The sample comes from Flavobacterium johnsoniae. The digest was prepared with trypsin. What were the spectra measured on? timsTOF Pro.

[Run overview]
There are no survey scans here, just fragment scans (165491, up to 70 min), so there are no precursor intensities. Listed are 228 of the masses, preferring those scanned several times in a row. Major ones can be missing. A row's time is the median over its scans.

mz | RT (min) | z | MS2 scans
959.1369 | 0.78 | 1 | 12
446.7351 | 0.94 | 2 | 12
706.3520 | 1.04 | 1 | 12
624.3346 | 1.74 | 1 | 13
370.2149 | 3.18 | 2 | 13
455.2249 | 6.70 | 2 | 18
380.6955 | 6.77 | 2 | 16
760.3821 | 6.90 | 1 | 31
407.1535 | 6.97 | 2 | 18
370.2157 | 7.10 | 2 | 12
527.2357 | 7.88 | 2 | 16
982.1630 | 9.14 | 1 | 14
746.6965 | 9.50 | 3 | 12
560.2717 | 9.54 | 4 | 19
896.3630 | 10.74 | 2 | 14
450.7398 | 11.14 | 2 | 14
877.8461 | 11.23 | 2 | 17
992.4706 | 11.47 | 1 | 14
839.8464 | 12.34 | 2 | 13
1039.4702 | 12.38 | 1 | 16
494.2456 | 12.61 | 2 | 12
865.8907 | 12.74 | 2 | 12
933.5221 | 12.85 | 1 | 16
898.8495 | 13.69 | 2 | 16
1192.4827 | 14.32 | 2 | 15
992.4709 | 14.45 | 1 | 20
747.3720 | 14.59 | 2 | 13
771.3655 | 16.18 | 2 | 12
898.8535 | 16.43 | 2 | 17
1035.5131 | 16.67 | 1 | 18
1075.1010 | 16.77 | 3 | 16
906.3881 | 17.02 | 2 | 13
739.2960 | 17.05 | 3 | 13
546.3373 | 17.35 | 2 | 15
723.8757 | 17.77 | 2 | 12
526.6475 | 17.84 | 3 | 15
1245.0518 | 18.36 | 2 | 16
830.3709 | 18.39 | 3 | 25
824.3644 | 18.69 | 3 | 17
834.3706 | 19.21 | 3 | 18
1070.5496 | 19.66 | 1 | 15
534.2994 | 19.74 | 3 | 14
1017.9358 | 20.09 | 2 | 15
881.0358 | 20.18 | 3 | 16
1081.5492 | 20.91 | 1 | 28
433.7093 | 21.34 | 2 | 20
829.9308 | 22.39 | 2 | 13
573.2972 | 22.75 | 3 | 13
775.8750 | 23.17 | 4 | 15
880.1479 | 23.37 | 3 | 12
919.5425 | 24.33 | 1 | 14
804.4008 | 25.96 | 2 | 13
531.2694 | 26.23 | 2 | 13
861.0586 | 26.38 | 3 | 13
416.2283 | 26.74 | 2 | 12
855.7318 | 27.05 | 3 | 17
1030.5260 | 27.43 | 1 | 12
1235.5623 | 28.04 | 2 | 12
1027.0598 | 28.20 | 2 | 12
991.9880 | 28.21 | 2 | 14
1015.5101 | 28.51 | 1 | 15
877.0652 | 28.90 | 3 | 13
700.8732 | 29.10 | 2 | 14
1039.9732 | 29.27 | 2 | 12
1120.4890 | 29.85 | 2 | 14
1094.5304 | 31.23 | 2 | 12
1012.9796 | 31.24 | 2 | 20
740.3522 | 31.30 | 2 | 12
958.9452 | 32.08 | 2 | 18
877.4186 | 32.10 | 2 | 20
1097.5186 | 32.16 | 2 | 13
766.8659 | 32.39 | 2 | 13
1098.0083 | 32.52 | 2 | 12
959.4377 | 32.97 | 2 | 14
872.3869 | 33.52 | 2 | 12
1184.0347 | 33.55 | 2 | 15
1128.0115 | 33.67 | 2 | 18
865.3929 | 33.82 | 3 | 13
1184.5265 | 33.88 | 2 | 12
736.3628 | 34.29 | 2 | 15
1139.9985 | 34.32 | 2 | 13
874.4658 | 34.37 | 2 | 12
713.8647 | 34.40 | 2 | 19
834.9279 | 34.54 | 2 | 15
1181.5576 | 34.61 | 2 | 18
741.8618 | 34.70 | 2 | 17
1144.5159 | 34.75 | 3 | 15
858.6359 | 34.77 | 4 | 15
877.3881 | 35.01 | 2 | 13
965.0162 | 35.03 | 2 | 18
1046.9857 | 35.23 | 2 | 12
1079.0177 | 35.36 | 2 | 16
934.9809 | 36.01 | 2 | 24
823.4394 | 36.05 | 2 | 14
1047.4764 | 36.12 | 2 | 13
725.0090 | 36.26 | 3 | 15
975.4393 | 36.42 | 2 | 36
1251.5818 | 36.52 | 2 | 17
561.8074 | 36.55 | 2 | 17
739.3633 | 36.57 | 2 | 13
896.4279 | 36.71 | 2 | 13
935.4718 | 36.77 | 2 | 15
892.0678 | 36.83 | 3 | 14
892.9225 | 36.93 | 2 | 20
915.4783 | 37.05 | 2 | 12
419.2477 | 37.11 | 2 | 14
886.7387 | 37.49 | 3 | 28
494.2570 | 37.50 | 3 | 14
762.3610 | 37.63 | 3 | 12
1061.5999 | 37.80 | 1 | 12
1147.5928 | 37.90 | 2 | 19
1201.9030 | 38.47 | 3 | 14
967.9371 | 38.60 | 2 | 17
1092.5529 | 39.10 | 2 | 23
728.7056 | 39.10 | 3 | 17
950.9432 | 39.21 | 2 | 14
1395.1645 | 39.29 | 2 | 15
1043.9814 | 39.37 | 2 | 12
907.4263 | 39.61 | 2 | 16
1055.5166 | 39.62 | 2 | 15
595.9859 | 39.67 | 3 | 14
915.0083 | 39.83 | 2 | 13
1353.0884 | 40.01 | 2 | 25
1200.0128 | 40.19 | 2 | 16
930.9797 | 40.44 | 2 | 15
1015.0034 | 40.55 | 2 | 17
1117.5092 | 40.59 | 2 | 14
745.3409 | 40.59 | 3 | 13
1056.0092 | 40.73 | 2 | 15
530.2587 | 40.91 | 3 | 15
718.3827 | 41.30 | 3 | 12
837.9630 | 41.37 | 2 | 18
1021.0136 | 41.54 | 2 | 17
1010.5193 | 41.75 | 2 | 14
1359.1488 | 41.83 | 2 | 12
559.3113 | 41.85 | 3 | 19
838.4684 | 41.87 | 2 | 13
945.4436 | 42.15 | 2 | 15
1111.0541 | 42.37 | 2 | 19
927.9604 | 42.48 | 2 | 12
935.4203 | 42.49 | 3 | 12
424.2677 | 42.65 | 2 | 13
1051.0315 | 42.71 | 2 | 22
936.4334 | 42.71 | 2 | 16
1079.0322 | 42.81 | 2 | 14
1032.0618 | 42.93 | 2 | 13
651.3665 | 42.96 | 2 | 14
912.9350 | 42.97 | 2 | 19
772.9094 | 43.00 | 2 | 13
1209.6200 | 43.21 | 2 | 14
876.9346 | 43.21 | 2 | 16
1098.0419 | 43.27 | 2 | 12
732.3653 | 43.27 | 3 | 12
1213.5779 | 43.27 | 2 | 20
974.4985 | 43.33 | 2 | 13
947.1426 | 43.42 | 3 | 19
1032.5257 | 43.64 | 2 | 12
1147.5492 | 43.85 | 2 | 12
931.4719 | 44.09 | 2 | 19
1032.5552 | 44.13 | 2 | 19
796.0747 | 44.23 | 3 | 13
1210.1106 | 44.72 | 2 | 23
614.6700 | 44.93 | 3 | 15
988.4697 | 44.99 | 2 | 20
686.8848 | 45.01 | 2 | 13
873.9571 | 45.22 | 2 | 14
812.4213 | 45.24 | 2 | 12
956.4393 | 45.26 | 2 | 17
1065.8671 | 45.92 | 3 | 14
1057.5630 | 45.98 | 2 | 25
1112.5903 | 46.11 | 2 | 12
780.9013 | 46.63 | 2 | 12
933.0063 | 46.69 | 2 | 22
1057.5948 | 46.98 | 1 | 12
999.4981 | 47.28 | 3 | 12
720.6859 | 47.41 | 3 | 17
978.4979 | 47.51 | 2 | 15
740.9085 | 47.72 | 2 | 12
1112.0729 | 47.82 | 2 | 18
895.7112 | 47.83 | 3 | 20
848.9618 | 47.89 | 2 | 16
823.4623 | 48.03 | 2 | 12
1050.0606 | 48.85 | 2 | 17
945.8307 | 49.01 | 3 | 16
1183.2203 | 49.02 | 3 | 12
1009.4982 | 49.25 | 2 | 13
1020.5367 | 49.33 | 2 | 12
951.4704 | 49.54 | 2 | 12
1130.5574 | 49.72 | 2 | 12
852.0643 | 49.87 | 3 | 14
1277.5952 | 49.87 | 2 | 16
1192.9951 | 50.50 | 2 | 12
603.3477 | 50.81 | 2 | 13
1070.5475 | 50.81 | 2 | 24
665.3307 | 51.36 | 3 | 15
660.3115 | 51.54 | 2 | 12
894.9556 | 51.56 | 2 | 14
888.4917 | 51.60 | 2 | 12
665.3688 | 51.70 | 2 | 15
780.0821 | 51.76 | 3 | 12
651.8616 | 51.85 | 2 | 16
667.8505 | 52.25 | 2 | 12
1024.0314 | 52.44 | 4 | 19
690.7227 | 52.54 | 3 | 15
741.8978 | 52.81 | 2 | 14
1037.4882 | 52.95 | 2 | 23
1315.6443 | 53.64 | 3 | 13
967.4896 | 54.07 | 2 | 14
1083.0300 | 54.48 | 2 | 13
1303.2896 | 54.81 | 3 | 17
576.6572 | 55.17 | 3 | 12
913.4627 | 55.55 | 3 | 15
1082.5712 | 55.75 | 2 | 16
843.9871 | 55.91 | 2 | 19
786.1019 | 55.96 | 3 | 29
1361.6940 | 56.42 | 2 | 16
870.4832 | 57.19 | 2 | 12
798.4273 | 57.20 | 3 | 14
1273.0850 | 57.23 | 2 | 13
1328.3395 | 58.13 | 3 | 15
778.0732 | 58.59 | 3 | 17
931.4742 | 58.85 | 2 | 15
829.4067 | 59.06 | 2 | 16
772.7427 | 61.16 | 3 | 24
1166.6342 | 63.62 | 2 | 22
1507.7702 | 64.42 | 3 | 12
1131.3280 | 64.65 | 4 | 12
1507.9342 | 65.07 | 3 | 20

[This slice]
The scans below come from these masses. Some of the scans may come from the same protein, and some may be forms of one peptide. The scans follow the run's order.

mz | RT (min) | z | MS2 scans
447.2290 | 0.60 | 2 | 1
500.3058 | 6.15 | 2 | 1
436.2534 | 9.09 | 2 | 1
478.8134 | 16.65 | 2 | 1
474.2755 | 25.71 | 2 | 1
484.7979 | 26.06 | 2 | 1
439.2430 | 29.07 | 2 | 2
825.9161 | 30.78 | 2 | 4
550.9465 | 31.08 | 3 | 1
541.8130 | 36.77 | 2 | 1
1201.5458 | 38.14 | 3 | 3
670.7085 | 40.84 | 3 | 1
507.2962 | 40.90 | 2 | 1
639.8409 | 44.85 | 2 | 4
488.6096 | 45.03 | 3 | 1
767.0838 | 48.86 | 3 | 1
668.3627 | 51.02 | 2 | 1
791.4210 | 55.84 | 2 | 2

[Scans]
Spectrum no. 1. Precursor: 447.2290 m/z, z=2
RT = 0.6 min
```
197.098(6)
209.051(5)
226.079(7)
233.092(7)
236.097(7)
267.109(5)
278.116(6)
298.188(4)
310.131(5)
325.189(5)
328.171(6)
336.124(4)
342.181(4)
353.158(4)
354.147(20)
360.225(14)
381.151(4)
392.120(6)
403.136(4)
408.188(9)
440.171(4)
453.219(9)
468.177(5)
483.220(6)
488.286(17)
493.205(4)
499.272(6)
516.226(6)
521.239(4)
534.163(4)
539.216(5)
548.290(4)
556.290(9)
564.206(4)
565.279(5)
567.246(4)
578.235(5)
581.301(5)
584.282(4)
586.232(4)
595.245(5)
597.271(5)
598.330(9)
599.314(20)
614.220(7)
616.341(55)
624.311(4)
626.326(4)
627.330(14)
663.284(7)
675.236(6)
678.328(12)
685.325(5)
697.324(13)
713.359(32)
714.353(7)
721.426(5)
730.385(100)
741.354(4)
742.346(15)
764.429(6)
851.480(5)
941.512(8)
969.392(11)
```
Peak identities: 360.225 [y3 +NVK], 488.286 [y4 +Q], 616.341 [y5 +Q], 730.385 [y6 +N], 278.116 [b2 +YN], 599.314 [y5-NH3], 713.359 [y6-NH3], 516.226 [b4-H2O], 342.181 [int(QNV)]
Candidate: YNQQNVK, very likely, 95%
Protein: UDP-N-acetylglucosamine--N-acetylmuramyl-(pentapeptide) pyrophosphoryl-undecaprenol N-acetylglucosamine transferase (murG, A5FIY3)

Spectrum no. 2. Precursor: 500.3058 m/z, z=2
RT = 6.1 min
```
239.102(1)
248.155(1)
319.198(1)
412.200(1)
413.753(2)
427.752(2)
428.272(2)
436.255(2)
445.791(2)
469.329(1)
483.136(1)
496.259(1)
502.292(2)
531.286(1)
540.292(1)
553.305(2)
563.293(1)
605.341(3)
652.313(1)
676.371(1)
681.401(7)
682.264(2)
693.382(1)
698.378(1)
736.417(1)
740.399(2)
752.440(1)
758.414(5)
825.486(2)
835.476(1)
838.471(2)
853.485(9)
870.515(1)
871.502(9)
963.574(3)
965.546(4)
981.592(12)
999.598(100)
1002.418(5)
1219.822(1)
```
Peak identities: 319.198 [y3 +ATK], 531.286 [y5 +PD], 758.414 [y7 +AR], 871.502 [y8 +L], 436.255 [y8^2], 469.329 [b4], 681.401 [b6 +PD], 752.440 [b7 +A], 853.485 [b8 +T], 740.399 [y7-H2O], 835.476 [b8-H2O], 999.598 [parent]
Candidate: KLARPDATK, near certain, 99%
Protein: UDP-N-acetylglucosamine--N-acetylmuramyl-(pentapeptide) pyrophosphoryl-undecaprenol N-acetylglucosamine transferase (murG, A5FIY3)

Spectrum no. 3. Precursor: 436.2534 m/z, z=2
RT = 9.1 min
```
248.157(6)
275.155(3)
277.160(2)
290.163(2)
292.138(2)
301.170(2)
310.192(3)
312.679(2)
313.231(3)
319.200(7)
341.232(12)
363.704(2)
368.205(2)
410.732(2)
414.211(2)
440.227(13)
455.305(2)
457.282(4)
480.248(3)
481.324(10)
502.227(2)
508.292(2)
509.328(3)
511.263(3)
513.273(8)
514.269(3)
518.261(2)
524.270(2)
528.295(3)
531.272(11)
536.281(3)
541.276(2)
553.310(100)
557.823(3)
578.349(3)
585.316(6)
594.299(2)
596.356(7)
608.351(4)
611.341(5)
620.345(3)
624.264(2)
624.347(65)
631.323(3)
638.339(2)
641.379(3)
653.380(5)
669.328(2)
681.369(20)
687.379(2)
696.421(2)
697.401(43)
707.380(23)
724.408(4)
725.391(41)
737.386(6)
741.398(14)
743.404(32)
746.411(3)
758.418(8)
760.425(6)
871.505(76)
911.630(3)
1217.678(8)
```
Against scan 2, the neutral mass is about 128.10 Da lighter. Shared peaks include scan 2's y3 and y7. Moved by the same mass: scan 2's b4 to 341.232 (b3 here), b6 to 553.310 (b5 here), b7 to 624.347 (b6 here), b8 to 725.391 (b7 here).
Peak identities: 248.157 [y2 +TK], 319.200 [y3 +A], 531.272 [y5 +PD], 687.379 [y6 +R], 758.418 [y7 +A], 341.232 [b3 +LAR], 553.310 [b5 +PD], 277.160 [b5^2], 624.347 [b6 +A], 312.679 [b6^2], 725.391 [b7 +T], 513.273 [y5-H2O], 741.398 [y7-NH3], 536.281 [b5-NH3], 707.380 [b7-H2O], 313.231 [a3], 596.356 [a6], 697.401 [a7], 871.505 [parent], 440.227 [int(ARPD)]
Candidate: LARPDATK, near certain, 99%
Protein: UDP-N-acetylglucosamine--N-acetylmuramyl-(pentapeptide) pyrophosphoryl-undecaprenol N-acetylglucosamine transferase (murG, A5FIY3)

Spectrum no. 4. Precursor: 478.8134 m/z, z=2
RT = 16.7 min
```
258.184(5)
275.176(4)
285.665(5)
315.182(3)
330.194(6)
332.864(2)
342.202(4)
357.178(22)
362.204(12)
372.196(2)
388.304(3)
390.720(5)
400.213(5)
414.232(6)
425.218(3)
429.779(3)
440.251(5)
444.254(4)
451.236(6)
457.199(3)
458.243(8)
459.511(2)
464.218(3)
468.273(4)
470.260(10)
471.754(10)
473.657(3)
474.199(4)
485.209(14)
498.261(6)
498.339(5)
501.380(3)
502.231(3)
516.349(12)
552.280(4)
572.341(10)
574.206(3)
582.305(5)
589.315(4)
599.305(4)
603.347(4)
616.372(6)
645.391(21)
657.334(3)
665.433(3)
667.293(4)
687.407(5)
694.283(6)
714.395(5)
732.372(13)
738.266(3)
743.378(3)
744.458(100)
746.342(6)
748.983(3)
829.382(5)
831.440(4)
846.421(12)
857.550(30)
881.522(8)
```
Peak identities: 516.349 [y4], 645.391 [y5 +E], 744.458 [y6 +V], 857.550 [y7 +I], 258.184 [y2-NH3], 498.339 [y4-H2O], 342.202 [int(IVE)], 357.178 [int(VEQ)], 470.260 [int(IVEQ)]
Candidate: VIVEQIKK, likely, 65%
Protein: UDP-N-acetylglucosamine--N-acetylmuramyl-(pentapeptide) pyrophosphoryl-undecaprenol N-acetylglucosamine transferase (murG, A5FIY3), if the peptide is right

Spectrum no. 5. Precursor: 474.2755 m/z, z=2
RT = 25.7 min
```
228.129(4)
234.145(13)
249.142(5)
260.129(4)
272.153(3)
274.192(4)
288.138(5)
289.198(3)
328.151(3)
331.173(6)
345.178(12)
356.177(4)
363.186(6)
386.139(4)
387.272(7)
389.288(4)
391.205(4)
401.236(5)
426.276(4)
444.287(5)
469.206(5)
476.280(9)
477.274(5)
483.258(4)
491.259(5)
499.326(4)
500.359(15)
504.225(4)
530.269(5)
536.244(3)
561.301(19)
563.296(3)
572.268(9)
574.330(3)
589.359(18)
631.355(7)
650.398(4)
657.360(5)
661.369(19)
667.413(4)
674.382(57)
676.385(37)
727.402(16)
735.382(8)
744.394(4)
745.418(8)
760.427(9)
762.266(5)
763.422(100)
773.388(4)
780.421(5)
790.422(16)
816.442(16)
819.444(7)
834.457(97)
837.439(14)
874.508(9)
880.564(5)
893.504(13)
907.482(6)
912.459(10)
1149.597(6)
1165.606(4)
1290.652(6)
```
Peak identities: 234.145 [y2 +SK], 363.186 [y3 +E], 476.280 [y4 +L], 589.359 [y5 +L], 676.385 [y6 +S], 763.422 [y7 +S], 834.457 [y8 +A], 345.178 [y3-H2O], 745.418 [y7-H2O], 816.442 [y8-H2O]
Candidate: LASSLLESK, near certain, 99%
Protein: UDP-N-acetylglucosamine--N-acetylmuramyl-(pentapeptide) pyrophosphoryl-undecaprenol N-acetylglucosamine transferase (murG, A5FIY3)

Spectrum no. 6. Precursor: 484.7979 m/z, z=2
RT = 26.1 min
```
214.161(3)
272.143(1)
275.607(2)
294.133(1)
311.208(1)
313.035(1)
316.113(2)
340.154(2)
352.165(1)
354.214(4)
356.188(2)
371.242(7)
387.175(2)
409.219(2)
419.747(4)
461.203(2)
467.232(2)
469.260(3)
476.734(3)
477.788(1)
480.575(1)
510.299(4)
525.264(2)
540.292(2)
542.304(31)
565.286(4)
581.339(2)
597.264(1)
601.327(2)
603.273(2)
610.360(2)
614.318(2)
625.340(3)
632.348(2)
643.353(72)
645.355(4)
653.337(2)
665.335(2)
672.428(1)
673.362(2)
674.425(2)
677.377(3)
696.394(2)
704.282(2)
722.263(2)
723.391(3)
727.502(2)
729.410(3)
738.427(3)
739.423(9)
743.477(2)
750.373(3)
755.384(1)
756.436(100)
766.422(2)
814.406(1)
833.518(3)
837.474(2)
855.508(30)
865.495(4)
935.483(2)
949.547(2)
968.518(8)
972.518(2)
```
Peak identities: 371.242 [y3 +PVR], 542.304 [y5 +GN], 643.353 [y6 +T], 756.436 [y7 +L], 855.508 [y8 +V], 354.214 [y3-NH3], 625.340 [y6-H2O], 738.427 [y7-H2O], 419.747 [y8-NH3^2], 581.339 [b6-NH3]
Candidate: IVLTGNPVR, near certain, 99%
Protein: UDP-N-acetylglucosamine--N-acetylmuramyl-(pentapeptide) pyrophosphoryl-undecaprenol N-acetylglucosamine transferase (murG, A5FIY3)

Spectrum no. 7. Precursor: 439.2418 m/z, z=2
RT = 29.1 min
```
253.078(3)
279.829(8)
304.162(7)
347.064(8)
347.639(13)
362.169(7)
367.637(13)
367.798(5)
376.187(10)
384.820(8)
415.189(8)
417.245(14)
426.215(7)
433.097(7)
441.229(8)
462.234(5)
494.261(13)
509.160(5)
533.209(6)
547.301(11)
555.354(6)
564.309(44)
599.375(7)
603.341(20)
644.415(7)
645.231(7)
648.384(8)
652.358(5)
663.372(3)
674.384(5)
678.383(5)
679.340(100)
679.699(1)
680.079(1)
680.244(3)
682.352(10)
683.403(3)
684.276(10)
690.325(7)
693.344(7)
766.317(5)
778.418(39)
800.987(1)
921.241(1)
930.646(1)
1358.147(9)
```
Peak identities: 304.162 [y2 +ER], 417.245 [y3 +I], 564.309 [y4 +F], 679.340 [y5 +D], 778.418 [y6 +V], 362.169 [int(VDF)], 376.187 [int(DFI)]
Candidate: VVDFIER, near certain, 98%
Protein: UDP-N-acetylglucosamine--N-acetylmuramyl-(pentapeptide) pyrophosphoryl-undecaprenol N-acetylglucosamine transferase (murG, A5FIY3)

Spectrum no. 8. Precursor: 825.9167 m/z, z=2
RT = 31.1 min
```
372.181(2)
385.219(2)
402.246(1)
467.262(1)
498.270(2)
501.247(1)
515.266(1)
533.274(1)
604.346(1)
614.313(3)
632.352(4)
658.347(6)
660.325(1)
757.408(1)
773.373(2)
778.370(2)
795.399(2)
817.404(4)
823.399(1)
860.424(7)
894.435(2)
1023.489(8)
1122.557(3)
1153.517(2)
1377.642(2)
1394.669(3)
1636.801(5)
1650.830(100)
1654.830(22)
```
Peak identities: 660.325 [y5], 823.399 [y6 +Y], 894.435 [y7 +A], 1153.517 [y9 +C(cam)V], 385.219 [b4], 658.347 [b6 +IC(cam)], 757.408 [b7 +V], 817.404 [parent-NH3^2], 1650.830 [parent]
Candidate: KANAIC(cam)VAYENLER, very likely, 90%
Protein: UDP-N-acetylglucosamine--N-acetylmuramyl-(pentapeptide) pyrophosphoryl-undecaprenol N-acetylglucosamine transferase (murG, A5FIY3)

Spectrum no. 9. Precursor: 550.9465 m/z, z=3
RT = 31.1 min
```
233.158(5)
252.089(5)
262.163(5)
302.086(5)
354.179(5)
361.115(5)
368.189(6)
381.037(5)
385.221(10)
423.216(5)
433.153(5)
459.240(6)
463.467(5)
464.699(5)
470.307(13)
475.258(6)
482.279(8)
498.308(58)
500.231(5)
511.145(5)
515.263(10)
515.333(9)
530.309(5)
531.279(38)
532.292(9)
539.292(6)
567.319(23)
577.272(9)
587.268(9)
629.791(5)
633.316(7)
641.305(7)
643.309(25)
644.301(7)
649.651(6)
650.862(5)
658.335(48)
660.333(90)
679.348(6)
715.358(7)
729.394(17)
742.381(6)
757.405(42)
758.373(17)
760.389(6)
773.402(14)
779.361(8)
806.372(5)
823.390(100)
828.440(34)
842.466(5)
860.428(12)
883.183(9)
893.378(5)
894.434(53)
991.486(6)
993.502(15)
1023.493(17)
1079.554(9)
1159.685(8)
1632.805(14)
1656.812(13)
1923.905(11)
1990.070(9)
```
Same neutral mass as scan 8, in a different charge state and at about the same time. Shared peaks include scan 8's b4, b6, b7, y5, y6 and y7.
Peak identities: 660.333 [y5], 823.390 [y6 +Y], 894.434 [y7 +A], 993.502 [y8 +V], 577.272 [y9^2 +C(cam)], 385.221 [b4], 498.308 [b5 +I], 658.335 [b6 +C(cam)], 757.405 [b7 +V], 828.440 [b8 +A], 643.309 [y5-NH3], 806.372 [y6-NH3], 368.189 [b4-NH3], 641.305 [b6-NH3], 470.307 [a5]
Candidate: KANAIC(cam)VAYENLER, near certain, 99%
Protein: UDP-N-acetylglucosamine--N-acetylmuramyl-(pentapeptide) pyrophosphoryl-undecaprenol N-acetylglucosamine transferase (murG, A5FIY3)

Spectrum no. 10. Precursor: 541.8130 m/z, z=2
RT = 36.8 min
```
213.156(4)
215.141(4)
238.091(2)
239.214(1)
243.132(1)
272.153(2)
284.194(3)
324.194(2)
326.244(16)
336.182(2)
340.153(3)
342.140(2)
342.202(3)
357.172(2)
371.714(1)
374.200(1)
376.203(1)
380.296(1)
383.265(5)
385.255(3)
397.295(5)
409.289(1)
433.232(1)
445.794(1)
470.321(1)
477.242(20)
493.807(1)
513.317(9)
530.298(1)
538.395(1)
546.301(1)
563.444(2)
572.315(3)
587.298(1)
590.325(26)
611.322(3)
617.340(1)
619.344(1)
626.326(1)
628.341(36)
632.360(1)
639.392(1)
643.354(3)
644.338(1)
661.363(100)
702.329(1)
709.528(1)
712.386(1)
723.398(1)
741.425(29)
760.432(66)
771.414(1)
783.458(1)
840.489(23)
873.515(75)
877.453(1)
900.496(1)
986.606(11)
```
Peak identities: 385.255 [y3 +LPR], 513.317 [y4 +Q], 628.341 [y5 +D], 741.425 [y6 +L], 840.489 [y7 +V], 243.132 [b2 +EI], 342.202 [b3 +V], 324.194 [b3-H2O], 215.141 [a2], 326.244 [int(IVL)]
Candidate: EIVLDQLPR, near certain, 98%
Protein: Uncharacterized protein (Fjoh_3634, A5FDR5)

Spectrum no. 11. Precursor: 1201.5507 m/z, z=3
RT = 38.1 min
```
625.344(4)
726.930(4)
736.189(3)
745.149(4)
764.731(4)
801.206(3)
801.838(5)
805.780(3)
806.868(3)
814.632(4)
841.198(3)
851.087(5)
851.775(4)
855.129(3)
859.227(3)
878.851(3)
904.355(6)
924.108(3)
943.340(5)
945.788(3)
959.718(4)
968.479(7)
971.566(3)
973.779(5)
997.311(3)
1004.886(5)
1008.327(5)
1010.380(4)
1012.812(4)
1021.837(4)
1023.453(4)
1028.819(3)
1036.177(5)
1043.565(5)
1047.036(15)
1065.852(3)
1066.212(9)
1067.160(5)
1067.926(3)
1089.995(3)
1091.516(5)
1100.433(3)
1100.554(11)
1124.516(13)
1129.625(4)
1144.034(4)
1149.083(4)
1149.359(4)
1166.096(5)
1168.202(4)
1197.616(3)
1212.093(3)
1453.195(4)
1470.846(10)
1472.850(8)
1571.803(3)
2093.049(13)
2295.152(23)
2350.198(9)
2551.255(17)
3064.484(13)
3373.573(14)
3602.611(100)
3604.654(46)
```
Peak identities: no ion series assigned
Candidate: unassigned

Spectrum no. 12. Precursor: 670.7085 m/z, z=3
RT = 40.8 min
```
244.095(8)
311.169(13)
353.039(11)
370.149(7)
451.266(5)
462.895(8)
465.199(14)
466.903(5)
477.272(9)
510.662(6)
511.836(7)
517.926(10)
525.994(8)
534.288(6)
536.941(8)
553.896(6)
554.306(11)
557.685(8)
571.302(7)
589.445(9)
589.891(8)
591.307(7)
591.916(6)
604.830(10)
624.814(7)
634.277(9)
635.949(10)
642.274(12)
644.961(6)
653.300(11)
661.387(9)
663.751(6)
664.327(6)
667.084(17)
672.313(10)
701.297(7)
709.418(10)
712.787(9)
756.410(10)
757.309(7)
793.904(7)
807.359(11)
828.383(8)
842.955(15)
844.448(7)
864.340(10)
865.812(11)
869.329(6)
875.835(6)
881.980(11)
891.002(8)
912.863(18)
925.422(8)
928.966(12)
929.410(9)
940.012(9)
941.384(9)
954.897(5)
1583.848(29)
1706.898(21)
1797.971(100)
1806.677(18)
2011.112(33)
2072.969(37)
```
Peak identities: 591.307 [y5], 1583.848 [y14], 842.955 [y15^2 +T], 1797.971 [y16 +L], 881.980 [b16^2], 940.012 [y17-H2O^2]
Candidate: IVLTGNPVRQDLIDIDTK, toss-up, 40%
Protein: UDP-N-acetylglucosamine--N-acetylmuramyl-(pentapeptide) pyrophosphoryl-undecaprenol N-acetylglucosamine transferase (murG, A5FIY3), if the peptide is right

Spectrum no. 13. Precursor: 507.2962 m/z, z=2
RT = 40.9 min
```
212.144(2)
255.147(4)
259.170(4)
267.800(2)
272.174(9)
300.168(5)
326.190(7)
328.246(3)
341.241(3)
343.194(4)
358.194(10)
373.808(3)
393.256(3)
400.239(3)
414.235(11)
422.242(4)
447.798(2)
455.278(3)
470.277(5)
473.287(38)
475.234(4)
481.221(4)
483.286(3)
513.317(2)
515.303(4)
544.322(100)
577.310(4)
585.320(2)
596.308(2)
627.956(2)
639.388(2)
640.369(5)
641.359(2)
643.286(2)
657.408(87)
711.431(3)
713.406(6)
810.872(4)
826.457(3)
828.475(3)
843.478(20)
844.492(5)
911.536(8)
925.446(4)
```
Peak identities: 473.287 [y4], 544.322 [y5 +A], 657.408 [y6 +I], 843.478 [y7 +W], 422.242 [y7^2], 470.277 [b4], 711.431 [b7 +AGL], 640.369 [y6-NH3], 826.457 [y7-NH3]
Candidate: GLWIAGLQR, near certain, 99%
Protein: UDP-N-acetylglucosamine--N-acetylmuramyl-(pentapeptide) pyrophosphoryl-undecaprenol N-acetylglucosamine transferase (murG, A5FIY3)

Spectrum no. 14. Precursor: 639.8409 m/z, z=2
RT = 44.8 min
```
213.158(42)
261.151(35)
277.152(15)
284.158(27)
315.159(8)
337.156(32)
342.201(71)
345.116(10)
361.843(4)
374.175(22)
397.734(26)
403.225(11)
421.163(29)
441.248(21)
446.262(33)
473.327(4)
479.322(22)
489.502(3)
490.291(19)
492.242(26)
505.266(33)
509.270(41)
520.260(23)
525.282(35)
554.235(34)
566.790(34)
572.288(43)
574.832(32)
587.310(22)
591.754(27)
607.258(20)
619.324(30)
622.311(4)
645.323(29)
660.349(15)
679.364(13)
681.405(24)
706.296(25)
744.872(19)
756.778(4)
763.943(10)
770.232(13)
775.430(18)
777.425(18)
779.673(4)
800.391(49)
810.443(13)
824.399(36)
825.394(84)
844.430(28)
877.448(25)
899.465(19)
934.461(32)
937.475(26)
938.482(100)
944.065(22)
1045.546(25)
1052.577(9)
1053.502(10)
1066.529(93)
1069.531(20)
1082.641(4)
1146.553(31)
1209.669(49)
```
Peak identities: 261.151 [y2 +NK], 509.270 [y4 +FT], 824.399 [y6 +WE], 937.475 [y7 +L], 1066.529 [y8 +E], 213.158 [b2 +IV], 342.201 [b3 +E], 492.242 [y4-NH3], 899.465 [b7-H2O]
Candidate: IVELWEFTNK, near certain, 99%
Protein: Uncharacterized protein (Fjoh_3634, A5FDR5)

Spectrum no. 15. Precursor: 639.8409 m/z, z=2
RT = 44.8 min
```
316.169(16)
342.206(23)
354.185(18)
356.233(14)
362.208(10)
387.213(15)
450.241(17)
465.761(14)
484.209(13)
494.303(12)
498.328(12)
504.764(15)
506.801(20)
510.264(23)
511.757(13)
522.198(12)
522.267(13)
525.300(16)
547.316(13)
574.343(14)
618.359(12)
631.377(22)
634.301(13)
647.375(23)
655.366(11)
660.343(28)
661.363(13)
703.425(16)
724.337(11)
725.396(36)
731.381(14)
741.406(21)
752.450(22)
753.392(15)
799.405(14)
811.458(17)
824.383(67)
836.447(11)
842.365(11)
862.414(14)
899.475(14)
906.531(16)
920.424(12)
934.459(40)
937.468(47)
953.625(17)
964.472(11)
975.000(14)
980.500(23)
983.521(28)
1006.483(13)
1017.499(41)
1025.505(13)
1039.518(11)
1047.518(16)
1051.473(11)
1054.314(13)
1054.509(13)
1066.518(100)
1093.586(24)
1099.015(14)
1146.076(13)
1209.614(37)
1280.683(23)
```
Same precursor as scan 14 and at about the same time. The peaks in common include scan 14's b3, y6, y7 and y8.
Peak identities: 362.208 [y3 +TNK], 824.383 [y6 +WEF], 937.468 [y7 +L], 1066.518 [y8 +E], 342.206 [b3 +IVE], 899.475 [b7-H2O]
Candidate: IVELWEFTNK, very likely, 90%
Protein: Uncharacterized protein (Fjoh_3634, A5FDR5)
Looks chimeric with: LALDLEIATYR [z=2] - 510.264 [y4], 655.366 [b6], 980.500 [y8], 1093.586 [y9]

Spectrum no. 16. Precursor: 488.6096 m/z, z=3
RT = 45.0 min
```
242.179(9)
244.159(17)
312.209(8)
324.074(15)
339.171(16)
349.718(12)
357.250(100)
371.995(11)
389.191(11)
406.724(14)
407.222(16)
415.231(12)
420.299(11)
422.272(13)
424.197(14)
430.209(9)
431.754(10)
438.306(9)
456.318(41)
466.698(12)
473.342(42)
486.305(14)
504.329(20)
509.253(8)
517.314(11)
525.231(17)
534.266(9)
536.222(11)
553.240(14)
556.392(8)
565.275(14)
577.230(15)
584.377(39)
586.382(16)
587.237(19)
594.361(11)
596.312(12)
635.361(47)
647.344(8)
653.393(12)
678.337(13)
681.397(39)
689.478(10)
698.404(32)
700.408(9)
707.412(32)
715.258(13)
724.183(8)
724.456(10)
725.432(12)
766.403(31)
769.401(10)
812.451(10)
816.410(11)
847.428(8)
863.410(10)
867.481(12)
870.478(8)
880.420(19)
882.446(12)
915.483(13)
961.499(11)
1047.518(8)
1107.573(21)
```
Peak identities: 357.250 [y3 +PLK], 635.361 [y5 +MF], 766.403 [y6 +M], 456.318 [b4], 584.377 [b5 +Q], 349.718 [b6^2 +N], 415.231 [b7^2 +M], 1107.573 [b9 +MF], 486.305 [y4-H2O], 863.410 [y7-NH3], 438.306 [b4-H2O], 681.397 [b6-NH3], 406.724 [b7-NH3^2]
Candidate: KLTLQNMMFPLK, very likely, 90%
Protein: UDP-N-acetylglucosamine--N-acetylmuramyl-(pentapeptide) pyrophosphoryl-undecaprenol N-acetylglucosamine transferase (murG, A5FIY3)

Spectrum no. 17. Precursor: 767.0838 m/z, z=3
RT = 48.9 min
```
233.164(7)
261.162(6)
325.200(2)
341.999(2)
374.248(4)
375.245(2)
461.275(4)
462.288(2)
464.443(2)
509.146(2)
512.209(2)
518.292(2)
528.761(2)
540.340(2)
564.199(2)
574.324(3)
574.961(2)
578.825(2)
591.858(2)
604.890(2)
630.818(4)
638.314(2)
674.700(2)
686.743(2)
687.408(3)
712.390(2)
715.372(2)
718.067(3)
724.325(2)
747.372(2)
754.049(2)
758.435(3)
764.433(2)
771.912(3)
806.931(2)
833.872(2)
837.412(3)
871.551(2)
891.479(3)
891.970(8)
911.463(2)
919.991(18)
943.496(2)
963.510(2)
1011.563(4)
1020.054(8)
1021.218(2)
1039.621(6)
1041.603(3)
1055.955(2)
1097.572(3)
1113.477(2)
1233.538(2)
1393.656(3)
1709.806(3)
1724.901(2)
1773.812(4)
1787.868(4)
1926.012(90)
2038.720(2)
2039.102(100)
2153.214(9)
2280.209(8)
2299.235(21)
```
Peak identities: 574.324 [y5], 687.408 [y6 +I], 758.435 [y7 +A], 1039.621 [y10 +PAI], 1724.901 [y17], 891.479 [y18^2 +G], 919.991 [y19^2 +G], 1926.012 [y20 +S], 963.510 [y20^2], 2039.102 [y21 +L], 1020.054 [y21^2], 718.067 [y22^3 +I], 261.162 [b2 +FI], 374.248 [b3 +L], 461.275 [b4 +S], 518.292 [b5 +G], 1097.572 [b12], 630.818 [b13^2 +Y], 806.931 [b17^2], 911.463 [y19-NH3^2], 715.372 [b8-H2O], 233.164 [a2], 2299.235 [parent]
Candidate: FILSGGGTGGHIYPAIAIANELK, very likely, 90%
Protein: UDP-N-acetylglucosamine--N-acetylmuramyl-(pentapeptide) pyrophosphoryl-undecaprenol N-acetylglucosamine transferase (murG, A5FIY3)

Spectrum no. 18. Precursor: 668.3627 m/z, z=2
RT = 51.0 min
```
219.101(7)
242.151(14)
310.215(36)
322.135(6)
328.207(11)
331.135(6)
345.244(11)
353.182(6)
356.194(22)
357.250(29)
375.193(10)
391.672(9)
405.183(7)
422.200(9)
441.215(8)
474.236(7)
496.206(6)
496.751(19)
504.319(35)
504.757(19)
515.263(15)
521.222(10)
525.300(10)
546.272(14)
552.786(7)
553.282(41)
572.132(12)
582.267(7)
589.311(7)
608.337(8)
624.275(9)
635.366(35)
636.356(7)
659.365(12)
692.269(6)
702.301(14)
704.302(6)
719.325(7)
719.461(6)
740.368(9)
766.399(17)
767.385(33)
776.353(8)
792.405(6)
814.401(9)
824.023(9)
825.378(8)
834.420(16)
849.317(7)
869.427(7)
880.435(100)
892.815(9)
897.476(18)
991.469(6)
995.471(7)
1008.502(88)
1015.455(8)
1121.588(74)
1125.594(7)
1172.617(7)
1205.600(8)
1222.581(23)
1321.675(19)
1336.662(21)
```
Against scan 16, this peptide measures about 128.10 Da lighter. The peaks in common include that scan's y3, y5 and y6.
Peak identities: 357.250 [y3 +PLK], 504.319 [y4 +F], 635.366 [y5 +M], 766.399 [y6 +M], 880.435 [y7 +N], 1008.502 [y8 +Q], 504.757 [y8^2], 1121.588 [y9 +L], 375.193 [y6-NH3^2], 991.469 [y8-NH3], 552.786 [y9-NH3^2], 1205.600 [y10-NH3], 310.215 [b3-H2O], 814.401 [b7-H2O], 659.365 [parent-H2O^2], 242.151 [int(LQ)], 356.194 [int(LQN)]
Candidate: LTLQNMMFPLK, near certain, 99%
Protein: UDP-N-acetylglucosamine--N-acetylmuramyl-(pentapeptide) pyrophosphoryl-undecaprenol N-acetylglucosamine transferase (murG, A5FIY3)

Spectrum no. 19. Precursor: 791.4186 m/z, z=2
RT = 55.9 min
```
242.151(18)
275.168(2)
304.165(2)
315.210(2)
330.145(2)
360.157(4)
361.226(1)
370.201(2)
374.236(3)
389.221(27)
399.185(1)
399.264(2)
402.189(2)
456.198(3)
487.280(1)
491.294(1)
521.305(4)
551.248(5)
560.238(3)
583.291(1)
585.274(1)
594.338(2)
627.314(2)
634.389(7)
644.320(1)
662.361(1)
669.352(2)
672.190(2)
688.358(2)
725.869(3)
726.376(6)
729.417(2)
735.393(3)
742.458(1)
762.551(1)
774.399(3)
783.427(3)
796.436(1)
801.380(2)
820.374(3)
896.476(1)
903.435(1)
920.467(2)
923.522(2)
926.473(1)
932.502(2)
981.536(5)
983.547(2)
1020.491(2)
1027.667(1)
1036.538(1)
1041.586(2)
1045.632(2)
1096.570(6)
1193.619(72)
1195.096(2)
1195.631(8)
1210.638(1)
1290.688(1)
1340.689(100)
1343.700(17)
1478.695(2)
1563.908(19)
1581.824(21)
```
Peak identities: 275.168 [y3 +GAK], 374.236 [y4 +V], 521.305 [y5 +F], 634.389 [y6 +L], 981.536 [y9 +AEF], 1096.570 [y10 +D], 1193.619 [y11 +P], 1340.689 [y12 +F], 242.151 [b2 +LQ], 389.221 [b3 +F], 801.380 [b7], 725.869 [y13-H2O^2], 726.376 [y13-NH3^2], 583.291 [b5-H2O], 361.226 [a3], 1581.824 [parent], 304.165 [int(FVG)], 360.157 [int(FPD)], 560.238 [int(PDAEF)]
Candidate: LQFPDAEFLFVGAK, near certain, 99%
Protein: UDP-N-acetylglucosamine--N-acetylmuramyl-(pentapeptide) pyrophosphoryl-undecaprenol N-acetylglucosamine transferase (murG, A5FIY3)

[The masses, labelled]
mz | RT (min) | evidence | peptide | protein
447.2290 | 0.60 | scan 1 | YNQQNVK | murG
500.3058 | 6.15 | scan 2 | KLARPDATK | murG
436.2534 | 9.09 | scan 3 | LARPDATK | murG
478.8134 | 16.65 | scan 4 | VIVEQIKK (uncertain) | murG, if the peptide is right
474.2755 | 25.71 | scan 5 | LASSLLESK | murG
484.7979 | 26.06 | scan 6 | IVLTGNPVR | murG
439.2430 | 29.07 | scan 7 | VVDFIER | murG
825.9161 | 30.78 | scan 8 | KANAIC(cam)VAYENLER | murG
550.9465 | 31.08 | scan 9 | KANAIC(cam)VAYENLER | murG
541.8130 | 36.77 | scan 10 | EIVLDQLPR | Uncharacterized protein (A5FDR5)
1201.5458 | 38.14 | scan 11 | unlabelled | -
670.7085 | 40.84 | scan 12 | IVLTGNPVRQDLIDIDTK (only a guess) | murG, if the peptide is right
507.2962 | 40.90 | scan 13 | GLWIAGLQR | murG
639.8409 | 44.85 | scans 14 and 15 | IVELWEFTNK | Uncharacterized protein (A5FDR5)
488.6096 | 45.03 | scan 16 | KLTLQNMMFPLK | murG
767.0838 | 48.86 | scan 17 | FILSGGGTGGHIYPAIAIANELK | murG
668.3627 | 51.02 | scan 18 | LTLQNMMFPLK | murG
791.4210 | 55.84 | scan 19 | LQFPDAEFLFVGAK | murG

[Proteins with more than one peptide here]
- Scans 1, 2, 3, 5, 6, 7, 8, 9, 13, 16, 17, 18 and 19: 12 peptides of UDP-N-acetylglucosamine--N-acetylmuramyl-(pentapeptide) pyrophosphoryl-undecaprenol N-acetylglucosamine transferase (murG, A5FIY3). These scans cover residues 6-42, 59-88, 140-153, 160-168, 239-252 and 343-351 of its 361 residues. Scans 4 and 12 may belong here too.
- Scans 10, 14 and 15: 2 peptides of Uncharacterized protein (Fjoh_3634, A5FDR5). These scans cover residues 50-59 and 129-137 of its 144 residues.